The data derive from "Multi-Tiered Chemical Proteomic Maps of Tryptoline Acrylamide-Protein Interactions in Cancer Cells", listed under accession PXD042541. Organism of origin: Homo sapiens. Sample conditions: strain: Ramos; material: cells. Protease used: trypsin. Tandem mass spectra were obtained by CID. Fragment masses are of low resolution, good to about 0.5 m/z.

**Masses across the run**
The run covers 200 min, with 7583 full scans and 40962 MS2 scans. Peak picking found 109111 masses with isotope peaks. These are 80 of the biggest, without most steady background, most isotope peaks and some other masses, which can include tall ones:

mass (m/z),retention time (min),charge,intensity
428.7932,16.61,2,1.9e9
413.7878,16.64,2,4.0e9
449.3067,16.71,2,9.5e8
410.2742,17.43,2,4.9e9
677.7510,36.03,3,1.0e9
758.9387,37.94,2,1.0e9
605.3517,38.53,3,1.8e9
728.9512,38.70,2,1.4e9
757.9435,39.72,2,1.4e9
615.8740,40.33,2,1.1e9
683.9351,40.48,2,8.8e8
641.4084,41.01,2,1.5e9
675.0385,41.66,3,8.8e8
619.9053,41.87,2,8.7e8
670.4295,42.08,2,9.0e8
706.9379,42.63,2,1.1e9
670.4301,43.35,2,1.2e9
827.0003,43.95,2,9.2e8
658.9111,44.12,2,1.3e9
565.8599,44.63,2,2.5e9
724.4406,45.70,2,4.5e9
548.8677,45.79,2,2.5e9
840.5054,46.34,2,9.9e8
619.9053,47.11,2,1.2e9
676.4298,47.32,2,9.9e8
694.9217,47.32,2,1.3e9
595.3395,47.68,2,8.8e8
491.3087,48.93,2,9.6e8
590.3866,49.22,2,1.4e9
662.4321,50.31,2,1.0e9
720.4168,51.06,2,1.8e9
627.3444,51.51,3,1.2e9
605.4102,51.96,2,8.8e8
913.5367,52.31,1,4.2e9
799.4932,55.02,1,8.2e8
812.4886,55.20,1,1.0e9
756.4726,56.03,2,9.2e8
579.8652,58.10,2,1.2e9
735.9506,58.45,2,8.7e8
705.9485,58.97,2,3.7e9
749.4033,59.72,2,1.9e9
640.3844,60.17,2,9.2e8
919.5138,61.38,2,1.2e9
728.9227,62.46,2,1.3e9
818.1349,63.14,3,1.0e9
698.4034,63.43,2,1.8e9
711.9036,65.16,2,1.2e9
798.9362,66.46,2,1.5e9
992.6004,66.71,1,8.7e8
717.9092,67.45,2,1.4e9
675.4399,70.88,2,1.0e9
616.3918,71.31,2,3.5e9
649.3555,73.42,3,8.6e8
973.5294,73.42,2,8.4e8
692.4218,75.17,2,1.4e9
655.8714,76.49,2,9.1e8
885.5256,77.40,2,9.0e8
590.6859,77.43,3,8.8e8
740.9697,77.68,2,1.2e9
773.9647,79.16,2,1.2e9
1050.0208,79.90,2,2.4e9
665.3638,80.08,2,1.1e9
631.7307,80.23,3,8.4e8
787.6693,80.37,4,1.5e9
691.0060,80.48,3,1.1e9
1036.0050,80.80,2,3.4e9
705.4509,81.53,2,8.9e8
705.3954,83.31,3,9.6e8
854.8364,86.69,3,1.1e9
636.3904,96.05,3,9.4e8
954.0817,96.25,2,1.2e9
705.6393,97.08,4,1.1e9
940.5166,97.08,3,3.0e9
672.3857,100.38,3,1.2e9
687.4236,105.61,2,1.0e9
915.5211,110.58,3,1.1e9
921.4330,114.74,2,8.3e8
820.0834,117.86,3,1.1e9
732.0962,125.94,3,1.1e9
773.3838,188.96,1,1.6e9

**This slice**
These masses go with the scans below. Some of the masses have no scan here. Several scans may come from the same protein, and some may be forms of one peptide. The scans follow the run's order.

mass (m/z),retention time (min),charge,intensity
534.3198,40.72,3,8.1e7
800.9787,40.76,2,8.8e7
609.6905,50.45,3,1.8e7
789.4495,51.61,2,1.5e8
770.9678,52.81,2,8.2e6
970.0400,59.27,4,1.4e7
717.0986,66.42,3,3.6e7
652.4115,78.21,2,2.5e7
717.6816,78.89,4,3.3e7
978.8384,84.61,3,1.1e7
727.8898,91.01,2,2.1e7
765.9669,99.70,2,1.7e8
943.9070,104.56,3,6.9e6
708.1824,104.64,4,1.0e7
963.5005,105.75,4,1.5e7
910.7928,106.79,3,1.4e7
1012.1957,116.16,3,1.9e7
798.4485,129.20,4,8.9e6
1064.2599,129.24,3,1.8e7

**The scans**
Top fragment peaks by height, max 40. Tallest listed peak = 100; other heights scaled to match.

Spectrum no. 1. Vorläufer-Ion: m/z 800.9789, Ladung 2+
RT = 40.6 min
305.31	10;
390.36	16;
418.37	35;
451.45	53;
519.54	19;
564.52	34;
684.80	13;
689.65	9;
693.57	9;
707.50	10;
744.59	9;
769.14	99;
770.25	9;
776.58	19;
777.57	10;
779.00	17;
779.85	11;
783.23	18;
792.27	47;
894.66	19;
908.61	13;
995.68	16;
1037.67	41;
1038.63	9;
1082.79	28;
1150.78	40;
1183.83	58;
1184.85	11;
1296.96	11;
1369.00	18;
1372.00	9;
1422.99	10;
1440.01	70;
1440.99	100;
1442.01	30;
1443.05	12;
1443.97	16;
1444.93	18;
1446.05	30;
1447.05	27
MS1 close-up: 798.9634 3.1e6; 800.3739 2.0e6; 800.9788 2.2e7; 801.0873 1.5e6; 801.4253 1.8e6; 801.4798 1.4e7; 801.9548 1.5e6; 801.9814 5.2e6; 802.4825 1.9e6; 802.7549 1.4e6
Call: [TMTpro]-LTSTSNELK[TMTpro]
Est. probability: 0.99
Protein: UV radiation resistance-associated gene protein (UVRAG, Q9P2Y5)
Fragment matches:
1183.83 y8
451.45 y1
792.27 precursor-H2O++
1037.67 b7
1150.78 b8
418.37 b1
564.52 y2
1082.79 y7
894.66 y5
776.58 b5-H2O
519.54 b2
390.36 a1
995.68 y6
908.61 b6
1184.85 y8 13C
707.50 b4
777.57 b5-H2O 13C
1038.63 b7 13C
693.57 y3

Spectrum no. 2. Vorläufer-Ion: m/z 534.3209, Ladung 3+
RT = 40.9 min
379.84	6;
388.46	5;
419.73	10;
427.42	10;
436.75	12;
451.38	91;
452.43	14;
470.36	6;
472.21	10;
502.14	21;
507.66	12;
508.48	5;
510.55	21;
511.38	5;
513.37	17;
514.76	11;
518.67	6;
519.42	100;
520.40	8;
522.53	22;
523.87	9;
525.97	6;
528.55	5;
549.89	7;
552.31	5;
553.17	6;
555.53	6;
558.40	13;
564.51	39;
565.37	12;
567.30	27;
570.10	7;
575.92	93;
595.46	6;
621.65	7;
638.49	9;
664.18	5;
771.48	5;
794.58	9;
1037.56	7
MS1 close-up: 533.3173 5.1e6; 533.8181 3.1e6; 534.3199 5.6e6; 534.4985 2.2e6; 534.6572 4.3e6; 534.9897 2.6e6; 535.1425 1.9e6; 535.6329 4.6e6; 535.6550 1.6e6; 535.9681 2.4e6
The same neutral mass as scan 1, in a different charge state and at about the same time. The peaks in common include that scan's b7, y1 and y2.
Call: [TMTpro]-LTSTSNELK[TMTpro]
Est. probability: 0.95
Protein: UV radiation resistance-associated gene protein (UVRAG, Q9P2Y5)
Fragment matches:
519.42 b2 or b7++
575.92 b8++
451.38 y1
564.51 y2
510.55 b7-H2O++
452.43 y1 13C
565.37 y2 13C
794.58 b5
1037.56 b7

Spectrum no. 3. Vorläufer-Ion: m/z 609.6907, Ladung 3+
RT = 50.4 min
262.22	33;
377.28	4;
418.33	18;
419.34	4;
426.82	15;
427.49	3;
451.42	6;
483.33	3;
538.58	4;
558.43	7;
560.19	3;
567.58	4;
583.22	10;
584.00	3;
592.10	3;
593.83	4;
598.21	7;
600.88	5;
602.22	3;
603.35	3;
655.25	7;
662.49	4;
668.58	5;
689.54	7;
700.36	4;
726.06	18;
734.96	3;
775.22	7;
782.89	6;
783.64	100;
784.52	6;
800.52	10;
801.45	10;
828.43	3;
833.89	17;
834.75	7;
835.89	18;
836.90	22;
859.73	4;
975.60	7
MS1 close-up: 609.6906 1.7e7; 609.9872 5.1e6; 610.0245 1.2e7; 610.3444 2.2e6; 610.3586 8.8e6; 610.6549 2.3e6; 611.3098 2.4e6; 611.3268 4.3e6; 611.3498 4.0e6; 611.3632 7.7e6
Call: [TMTpro]-K[TMTpro]DLSLGLDDSR
Est. probability: 0.99
Protein: Cyclin-dependent kinase 13 (CDK13, Q14004)
Fragment matches:
783.64 b9++
262.22 y2
726.06 b8++
426.82 b2++
583.22 b5++
975.60 y9
668.58 b7++
662.49 y6
377.28 y3
483.33 b3++

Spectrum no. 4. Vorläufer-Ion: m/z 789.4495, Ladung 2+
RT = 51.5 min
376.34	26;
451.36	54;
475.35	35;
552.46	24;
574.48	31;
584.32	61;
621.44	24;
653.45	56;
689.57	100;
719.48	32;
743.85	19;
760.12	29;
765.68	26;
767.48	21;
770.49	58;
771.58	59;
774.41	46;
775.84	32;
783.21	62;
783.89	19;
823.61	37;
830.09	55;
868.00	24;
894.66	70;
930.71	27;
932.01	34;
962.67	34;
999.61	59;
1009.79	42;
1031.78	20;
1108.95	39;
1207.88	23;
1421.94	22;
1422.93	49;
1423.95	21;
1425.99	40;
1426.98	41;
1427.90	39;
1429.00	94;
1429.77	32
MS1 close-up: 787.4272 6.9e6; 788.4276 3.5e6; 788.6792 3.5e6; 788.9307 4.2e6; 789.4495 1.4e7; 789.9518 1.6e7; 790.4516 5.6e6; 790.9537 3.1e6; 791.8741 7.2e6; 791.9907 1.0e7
Call: unidentified

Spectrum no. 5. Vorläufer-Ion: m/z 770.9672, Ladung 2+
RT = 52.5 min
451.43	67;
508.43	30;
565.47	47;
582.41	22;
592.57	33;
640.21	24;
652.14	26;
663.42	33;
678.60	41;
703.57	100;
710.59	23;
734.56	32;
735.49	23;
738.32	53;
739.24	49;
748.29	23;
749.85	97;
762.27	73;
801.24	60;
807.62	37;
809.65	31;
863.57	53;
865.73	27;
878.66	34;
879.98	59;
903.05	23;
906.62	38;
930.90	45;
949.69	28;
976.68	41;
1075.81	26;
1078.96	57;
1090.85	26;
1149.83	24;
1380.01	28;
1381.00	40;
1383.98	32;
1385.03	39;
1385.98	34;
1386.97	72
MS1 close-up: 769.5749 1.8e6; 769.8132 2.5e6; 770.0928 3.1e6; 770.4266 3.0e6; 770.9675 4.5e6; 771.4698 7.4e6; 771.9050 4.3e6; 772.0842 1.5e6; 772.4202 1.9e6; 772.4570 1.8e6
Call: [TMTpro]-SSLAAELNK[TMTpro]
Est. probability: 0.99
Protein: Cyclin-dependent kinase 13 (CDK13, Q14004)
Fragment matches:
762.27 precursor-H2O++
451.43 y1 or a2
863.57 b6
565.47 y2
678.60 y3
976.68 b7
807.62 y4
878.66 y5
663.42 b4
592.57 b3
734.56 b5
949.69 y6
1090.85 b8
1149.83 y8

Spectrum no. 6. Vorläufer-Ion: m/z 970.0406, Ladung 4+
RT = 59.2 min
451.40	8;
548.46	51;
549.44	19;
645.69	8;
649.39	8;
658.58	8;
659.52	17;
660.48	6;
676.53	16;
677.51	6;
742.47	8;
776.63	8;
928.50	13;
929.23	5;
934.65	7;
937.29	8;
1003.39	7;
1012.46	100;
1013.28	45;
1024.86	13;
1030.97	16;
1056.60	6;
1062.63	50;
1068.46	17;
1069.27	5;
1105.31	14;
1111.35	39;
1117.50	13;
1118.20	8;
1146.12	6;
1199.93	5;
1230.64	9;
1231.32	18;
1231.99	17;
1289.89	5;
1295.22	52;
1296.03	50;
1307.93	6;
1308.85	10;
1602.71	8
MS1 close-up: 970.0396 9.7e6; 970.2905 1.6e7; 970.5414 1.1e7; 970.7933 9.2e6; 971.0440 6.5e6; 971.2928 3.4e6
Call: [TMTpro]-QTDPSTPQQESSK[TMTpro]PLGGIQPSSQTIQPK[TMTpro]
Est. probability: 0.90
Protein: Cyclin-dependent kinase 13 (CDK13, Q14004)
Fragment matches:
1012.46 b13++
548.46 y2
549.44 y2 13C
659.52 y3-NH3
676.53 y3
928.50 y15++
1117.50 b15++
1230.64 b18++
645.69 y9++
658.58 y3-H2O
451.40 y1
649.39 b3
934.65 b6
677.51 y3 13C
660.48 y3-NH3 13C
1289.89 y9

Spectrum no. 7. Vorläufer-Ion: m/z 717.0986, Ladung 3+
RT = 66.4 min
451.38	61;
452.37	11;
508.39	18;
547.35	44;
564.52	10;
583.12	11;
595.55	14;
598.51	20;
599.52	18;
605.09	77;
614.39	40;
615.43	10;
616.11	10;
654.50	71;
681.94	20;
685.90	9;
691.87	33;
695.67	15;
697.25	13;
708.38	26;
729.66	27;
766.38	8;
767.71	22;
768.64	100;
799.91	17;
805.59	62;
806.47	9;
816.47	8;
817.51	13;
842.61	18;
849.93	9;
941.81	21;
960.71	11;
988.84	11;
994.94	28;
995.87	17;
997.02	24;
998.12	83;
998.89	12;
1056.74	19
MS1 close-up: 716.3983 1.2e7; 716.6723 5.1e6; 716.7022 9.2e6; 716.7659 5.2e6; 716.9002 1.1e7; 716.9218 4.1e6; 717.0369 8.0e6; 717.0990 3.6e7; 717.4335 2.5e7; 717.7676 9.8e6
Call: [TMTpro]-K[TMTpro]LGADDVIDYK[TMTpro]
Est. probability: 0.99
Protein: NAD(P)H oxidoreductase RTN4IP1, mitochondrial (RTN4IP1, Q8WWV3)
Fragment matches:
768.64 b9++
605.09 b6++
654.50 b7++
451.38 y1
547.35 b5++
614.39 y2
729.66 y3
941.81 y5
1056.74 y6
842.61 y4
452.37 y1 13C
960.71 b4-H2O
615.43 y2 13C

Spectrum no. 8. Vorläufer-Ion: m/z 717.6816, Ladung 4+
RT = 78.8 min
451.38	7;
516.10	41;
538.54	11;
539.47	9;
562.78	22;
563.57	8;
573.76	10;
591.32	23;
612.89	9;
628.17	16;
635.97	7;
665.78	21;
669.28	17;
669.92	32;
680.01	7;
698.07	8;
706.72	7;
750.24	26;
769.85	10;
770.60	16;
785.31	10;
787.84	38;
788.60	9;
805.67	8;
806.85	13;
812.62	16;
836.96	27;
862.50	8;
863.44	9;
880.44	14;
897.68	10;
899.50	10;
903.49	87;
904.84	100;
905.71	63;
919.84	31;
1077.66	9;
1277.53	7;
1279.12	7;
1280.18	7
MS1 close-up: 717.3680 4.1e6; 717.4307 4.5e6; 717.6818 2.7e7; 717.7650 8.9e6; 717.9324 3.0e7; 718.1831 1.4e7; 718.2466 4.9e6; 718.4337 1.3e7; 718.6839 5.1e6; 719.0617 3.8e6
Call: [TMTpro]-EIVTDK[TMTpro]EDALDFK[TMTpro]K[TMTpro]
Est. probability: 0.99
Protein: Cyclin-dependent kinase 13 (CDK13, Q14004)
Fragment matches:
516.10 y3++
787.84 y8++
919.84 b11++
769.85 b8++
805.67 b9++
862.50 b5
451.38 y1

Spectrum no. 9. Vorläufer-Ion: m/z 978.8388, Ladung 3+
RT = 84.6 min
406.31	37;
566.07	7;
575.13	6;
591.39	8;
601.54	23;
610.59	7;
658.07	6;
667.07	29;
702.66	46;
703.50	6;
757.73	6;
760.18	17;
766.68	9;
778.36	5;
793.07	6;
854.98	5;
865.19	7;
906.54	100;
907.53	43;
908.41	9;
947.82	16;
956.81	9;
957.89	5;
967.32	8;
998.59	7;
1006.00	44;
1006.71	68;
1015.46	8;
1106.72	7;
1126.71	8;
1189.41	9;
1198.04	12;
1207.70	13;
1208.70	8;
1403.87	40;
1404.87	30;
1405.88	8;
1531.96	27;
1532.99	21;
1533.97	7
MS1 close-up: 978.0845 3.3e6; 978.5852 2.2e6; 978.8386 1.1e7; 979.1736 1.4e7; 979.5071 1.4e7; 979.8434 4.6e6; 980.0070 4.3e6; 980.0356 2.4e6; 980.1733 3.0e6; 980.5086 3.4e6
Call: [TMTpro]-TPPPSYNSALAQPVTTVPSMGETER
Est. probability: 0.90
Protein: UV radiation resistance-associated gene protein (UVRAG, Q9P2Y5)
Fragment matches:
906.54 y8
702.66 y13++
1006.00 b17-H2O++
907.53 y8 13C
1403.87 b11 or y13
406.31 b1
667.07 b10++
1531.96 b12 or y14
947.82 b6
1207.70 y11
956.81 b16-H2O++
766.68 y14++ or b12++
1208.70 y11 13C
1015.46 b17++
591.39 y5
610.59 b9++
1106.72 y10
793.07 y15-H2O++

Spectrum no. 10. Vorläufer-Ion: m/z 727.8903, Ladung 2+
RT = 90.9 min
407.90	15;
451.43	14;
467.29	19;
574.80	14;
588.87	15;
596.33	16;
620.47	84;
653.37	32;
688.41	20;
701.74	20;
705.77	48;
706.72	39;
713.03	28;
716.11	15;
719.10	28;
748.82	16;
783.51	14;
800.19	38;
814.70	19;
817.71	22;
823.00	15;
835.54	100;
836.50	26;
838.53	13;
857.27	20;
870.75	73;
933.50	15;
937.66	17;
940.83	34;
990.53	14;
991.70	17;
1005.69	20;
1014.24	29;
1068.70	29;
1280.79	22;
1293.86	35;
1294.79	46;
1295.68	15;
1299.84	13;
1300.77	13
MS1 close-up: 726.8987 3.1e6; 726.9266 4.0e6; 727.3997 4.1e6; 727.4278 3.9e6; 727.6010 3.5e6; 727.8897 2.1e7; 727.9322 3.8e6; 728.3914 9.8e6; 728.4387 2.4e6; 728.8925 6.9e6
Call: [TMTpro]-SLDFGIMPDR
Est. probability: 0.95
Protein: UV radiation resistance-associated gene protein (UVRAG, Q9P2Y5)
Fragment matches:
835.54 y7
620.47 b3
1068.70 b7
719.10 precursor-H2O++
836.50 y7 13C
1280.79 b9
688.41 y6
937.66 b6
933.50 y8-NH3

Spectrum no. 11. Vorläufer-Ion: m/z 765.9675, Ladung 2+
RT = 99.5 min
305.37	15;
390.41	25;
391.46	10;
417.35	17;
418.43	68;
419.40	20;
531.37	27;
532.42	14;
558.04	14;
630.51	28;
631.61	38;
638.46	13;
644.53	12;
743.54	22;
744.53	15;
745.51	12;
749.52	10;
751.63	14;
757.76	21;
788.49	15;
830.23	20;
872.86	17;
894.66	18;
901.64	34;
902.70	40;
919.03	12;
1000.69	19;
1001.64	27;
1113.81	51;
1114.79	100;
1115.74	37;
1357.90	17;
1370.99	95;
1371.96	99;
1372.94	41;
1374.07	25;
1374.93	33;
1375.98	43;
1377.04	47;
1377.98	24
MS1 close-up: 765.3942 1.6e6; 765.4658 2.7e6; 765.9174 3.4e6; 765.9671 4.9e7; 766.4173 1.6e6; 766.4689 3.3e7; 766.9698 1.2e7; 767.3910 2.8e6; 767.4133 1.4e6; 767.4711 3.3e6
Call: [TMTpro]-ILVLQNELER
Est. probability: 0.99
Protein: UV radiation resistance-associated gene protein (UVRAG, Q9P2Y5)
Fragment matches:
1114.79 b7
418.43 b1
1113.81 y9
1115.74 b7 13C
901.64 y7
630.51 b3
531.37 b2
390.41 a1
743.54 b4
419.40 b1 13C
1000.69 y8
417.35 y3
788.49 y6

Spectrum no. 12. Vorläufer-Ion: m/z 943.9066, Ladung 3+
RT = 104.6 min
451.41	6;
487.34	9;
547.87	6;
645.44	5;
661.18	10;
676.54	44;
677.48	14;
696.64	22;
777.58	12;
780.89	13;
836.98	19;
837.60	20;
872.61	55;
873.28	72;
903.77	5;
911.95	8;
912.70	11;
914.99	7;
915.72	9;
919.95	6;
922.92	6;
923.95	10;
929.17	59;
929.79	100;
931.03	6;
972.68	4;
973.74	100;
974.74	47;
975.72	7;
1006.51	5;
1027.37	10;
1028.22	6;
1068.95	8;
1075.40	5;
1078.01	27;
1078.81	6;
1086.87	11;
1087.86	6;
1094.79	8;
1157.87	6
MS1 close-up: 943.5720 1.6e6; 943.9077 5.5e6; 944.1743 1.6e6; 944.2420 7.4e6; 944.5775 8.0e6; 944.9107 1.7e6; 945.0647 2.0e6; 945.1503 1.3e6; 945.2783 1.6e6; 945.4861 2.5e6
Call: [TMTpro]-DK[TMTpro]LEPEAPALALPVTPQK[TMTpro]
Est. probability: 0.99
Protein: RNA polymerase II-associated protein 1 (RPAP1, Q9BWH6)
Fragment matches:
973.74 y6
929.17 b12++
872.61 b11++
974.74 y6 13C
676.54 y3
1078.01 b15++
696.64 b7++
836.98 b10++
677.48 y3 13C
780.89 b9++
777.58 y4
1086.87 y7
1027.37 b14++
661.18 b6++
487.34 y6++
1094.79 b4
547.87 b4++
451.41 y1
1157.87 y8
1087.86 y7 13C

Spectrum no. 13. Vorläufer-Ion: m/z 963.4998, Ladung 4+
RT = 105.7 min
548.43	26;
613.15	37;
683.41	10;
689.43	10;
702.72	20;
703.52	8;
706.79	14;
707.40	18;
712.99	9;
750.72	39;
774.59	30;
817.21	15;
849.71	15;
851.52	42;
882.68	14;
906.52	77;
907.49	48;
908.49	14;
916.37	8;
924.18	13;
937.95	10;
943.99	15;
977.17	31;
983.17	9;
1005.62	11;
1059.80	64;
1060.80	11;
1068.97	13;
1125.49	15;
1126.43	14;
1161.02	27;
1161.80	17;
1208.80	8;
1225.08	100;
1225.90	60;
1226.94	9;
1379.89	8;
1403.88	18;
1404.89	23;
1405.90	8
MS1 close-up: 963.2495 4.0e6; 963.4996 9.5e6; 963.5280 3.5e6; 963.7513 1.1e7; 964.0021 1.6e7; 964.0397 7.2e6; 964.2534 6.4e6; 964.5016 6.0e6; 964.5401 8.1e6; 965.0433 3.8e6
Call: [TMTpro]-LQYK[TMTpro]T[Phospho]PPPSYNSALAQPVTTVPSMGETER
Est. probability: 0.25
Next best: [TMTpro]-LQYK[TMTpro]TPPPS[Phospho]YNSALAQPVTTVPSMGETER (confidence 0.20); [TMTpro]-LQYK[TMTpro]TPPPSYNS[Phospho]ALAQPVTTVPSMGETER (confidence 0.20)
Positional isomers that this scan does not fully resolve.
Protein: UV radiation resistance-associated gene protein (UVRAG, Q9P2Y5), if the peptide is right
Fragment matches for the first candidate:
1225.08 b16++
906.52 y8
907.49 y8 13C
613.15 b5-H3PO4++
1161.02 b15++
1403.88 y13
1125.49 b14++
1005.62 y9
937.95 y18++

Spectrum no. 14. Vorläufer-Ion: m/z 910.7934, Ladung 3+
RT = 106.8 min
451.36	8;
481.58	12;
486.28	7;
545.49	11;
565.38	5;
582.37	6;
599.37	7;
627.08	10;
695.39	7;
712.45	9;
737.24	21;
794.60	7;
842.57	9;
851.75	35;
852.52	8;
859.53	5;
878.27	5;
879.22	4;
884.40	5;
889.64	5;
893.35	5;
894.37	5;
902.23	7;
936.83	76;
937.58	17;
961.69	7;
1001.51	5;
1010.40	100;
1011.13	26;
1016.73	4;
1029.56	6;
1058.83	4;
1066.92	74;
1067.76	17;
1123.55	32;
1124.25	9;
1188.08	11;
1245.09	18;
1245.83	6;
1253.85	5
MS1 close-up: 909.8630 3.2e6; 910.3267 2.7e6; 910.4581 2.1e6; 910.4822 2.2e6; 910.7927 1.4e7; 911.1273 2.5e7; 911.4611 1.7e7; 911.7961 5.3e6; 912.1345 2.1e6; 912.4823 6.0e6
Call: NQNEIIFGLNDGYYGAPFEHK[TMTpro]
Est. probability: 0.99
Protein: UV radiation resistance-associated gene protein (UVRAG, Q9P2Y5)
Fragment matches:
1010.40 y15++
936.83 y14++
1066.92 y16++
851.75 y12++
1123.55 y17++
737.24 y10++
1245.09 y19++
481.58 y5++
1188.08 y18++
545.49 y7++
627.08 y8++
712.45 b6
842.57 y12-H2O++ or b7-NH3
451.36 y1
599.37 b5
486.28 b4
794.60 y11++
961.69 y5
695.39 b6-NH3
1029.56 b9
582.37 b5-NH3
859.53 b7

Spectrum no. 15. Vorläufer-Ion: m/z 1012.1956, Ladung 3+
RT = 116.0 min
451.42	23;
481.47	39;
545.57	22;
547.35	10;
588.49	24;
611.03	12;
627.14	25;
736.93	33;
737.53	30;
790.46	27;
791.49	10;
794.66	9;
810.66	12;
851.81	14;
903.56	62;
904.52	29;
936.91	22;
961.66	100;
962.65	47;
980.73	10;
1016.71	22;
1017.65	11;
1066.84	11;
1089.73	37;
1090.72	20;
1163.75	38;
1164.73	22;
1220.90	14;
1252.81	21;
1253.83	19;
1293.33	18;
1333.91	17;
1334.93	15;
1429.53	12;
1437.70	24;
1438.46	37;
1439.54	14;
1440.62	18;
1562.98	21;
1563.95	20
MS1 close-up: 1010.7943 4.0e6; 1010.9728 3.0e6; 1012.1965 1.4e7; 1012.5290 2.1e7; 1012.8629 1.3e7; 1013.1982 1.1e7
Compared with scan 14, the neutral mass is about 304.21 Da heavier. Recurring here: that scan's y5++, y7++, y8++, y10++, y11++, y12++, y14++ and y16++. Shifted by that mass: that scan's b4 to 790.46, b5 to 903.56, b6 to 1016.71, b7 to 1163.75, b9 to 1333.91.
Call: [TMTpro]-NQNEIIFGLNDGYYGAPFEHK[TMTpro]
Est. probability: 0.99
Protein: UV radiation resistance-associated gene protein (UVRAG, Q9P2Y5)
Fragment matches:
961.66 y5
903.56 b5
962.65 y5 13C
481.47 y5++
1163.75 b7
1089.73 y7
736.93 y10++
904.52 b5 13C
790.46 b4
627.14 y8++
588.49 y2
451.42 y1
545.57 y7++
936.91 y14++
1164.73 b7 13C
1016.71 b6
1562.98 b11
1252.81 y8
1563.95 b11 13C
1090.72 y7 13C
1253.83 y8 13C
1333.91 b9
1334.93 b9 13C
1220.90 b8
851.81 y12++
810.66 b12++
611.03 b8++
1017.65 b6 13C
1066.84 y16++
547.35 b2
791.49 b4 13C
794.66 y11++

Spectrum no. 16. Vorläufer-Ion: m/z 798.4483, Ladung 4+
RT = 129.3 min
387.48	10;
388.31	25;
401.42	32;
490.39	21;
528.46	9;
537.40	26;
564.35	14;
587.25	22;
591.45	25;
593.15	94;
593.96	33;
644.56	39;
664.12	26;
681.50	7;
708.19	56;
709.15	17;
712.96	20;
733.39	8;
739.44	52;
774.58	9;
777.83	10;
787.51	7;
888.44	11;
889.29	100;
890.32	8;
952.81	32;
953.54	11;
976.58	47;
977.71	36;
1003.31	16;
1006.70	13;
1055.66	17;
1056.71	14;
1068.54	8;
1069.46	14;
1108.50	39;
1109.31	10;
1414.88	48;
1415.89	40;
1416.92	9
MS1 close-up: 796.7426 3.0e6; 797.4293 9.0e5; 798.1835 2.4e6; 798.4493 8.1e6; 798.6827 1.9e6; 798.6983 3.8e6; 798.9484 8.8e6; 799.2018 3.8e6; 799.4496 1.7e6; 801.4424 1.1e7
Call: [TMTpro]-DSGPLSDPITGK[TMTpro]PYVPLLEAEEVR
Est. probability: 0.90
Protein: ATP-dependent RNA helicase DHX30 (DHX30, Q7L2E3)
Fragment matches:
889.29 b12++
708.19 y12++
739.44 y17+++
1414.88 y12
976.58 b7
1415.89 y12 13C
644.56 b10++
1108.50 y17++
977.71 b7 13C
952.81 y14++
537.40 b8++
1055.66 y9
1003.31 y15++
564.35 b3
1056.71 y9 13C
777.83 y18+++
528.46 y9++
774.58 b5
1068.54 b15++
733.39 y17-H2O+++

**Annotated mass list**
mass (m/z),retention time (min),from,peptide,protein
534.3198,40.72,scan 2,[TMTpro]-LTSTSNELK[TMTpro],UVRAG
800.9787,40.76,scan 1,[TMTpro]-LTSTSNELK[TMTpro],UVRAG
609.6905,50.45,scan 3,[TMTpro]-K[TMTpro]DLSLGLDDSR,CDK13
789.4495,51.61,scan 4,unassigned,-
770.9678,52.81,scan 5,[TMTpro]-SSLAAELNK[TMTpro],CDK13
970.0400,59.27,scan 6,[TMTpro]-QTDPSTPQQESSK[TMTpro]PLGGIQPSSQTIQPK[TMTpro],CDK13
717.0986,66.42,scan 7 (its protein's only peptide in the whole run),[TMTpro]-K[TMTpro]LGADDVIDYK[TMTpro],RTN4IP1 (rests on one peptide)
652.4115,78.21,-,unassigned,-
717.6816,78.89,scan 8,[TMTpro]-EIVTDK[TMTpro]EDALDFK[TMTpro]K[TMTpro],CDK13
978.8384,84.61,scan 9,[TMTpro]-TPPPSYNSALAQPVTTVPSMGETER,UVRAG
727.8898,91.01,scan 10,[TMTpro]-SLDFGIMPDR,UVRAG
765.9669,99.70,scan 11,[TMTpro]-ILVLQNELER,UVRAG
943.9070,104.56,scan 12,[TMTpro]-DK[TMTpro]LEPEAPALALPVTPQK[TMTpro],RPAP1
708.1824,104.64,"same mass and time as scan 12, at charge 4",[TMTpro]-DK[TMTpro]LEPEAPALALPVTPQK[TMTpro],RPAP1
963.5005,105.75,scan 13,[TMTpro]-LQYK[TMTpro]T[Phospho]PPPSYNSALAQPVTTVPSMGETER (only a guess),"UVRAG, if the peptide is right"
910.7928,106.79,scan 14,NQNEIIFGLNDGYYGAPFEHK[TMTpro],UVRAG
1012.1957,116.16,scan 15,[TMTpro]-NQNEIIFGLNDGYYGAPFEHK[TMTpro],UVRAG
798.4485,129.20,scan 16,[TMTpro]-DSGPLSDPITGK[TMTpro]PYVPLLEAEEVR,DHX30
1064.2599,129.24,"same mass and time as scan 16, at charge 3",[TMTpro]-DSGPLSDPITGK[TMTpro]PYVPLLEAEEVR,DHX30

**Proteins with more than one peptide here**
- Scans 1, 2, 9, 10, 11, 14 and 15: 5 peptides of UV radiation resistance-associated gene protein (UVRAG, Q9P2Y5). These scans cover residues 96-105, 149-169, 226-234, 244-253 and 518-542 of its 699 residues. Scan 13 may belong here too.
- Scans 3, 5, 6 and 8: 4 peptides of Cyclin-dependent kinase 13 (CDK13, Q14004). These scans cover residues 447-455, 769-782, 1045-1055 and 1142-1169 of its 1512 residues.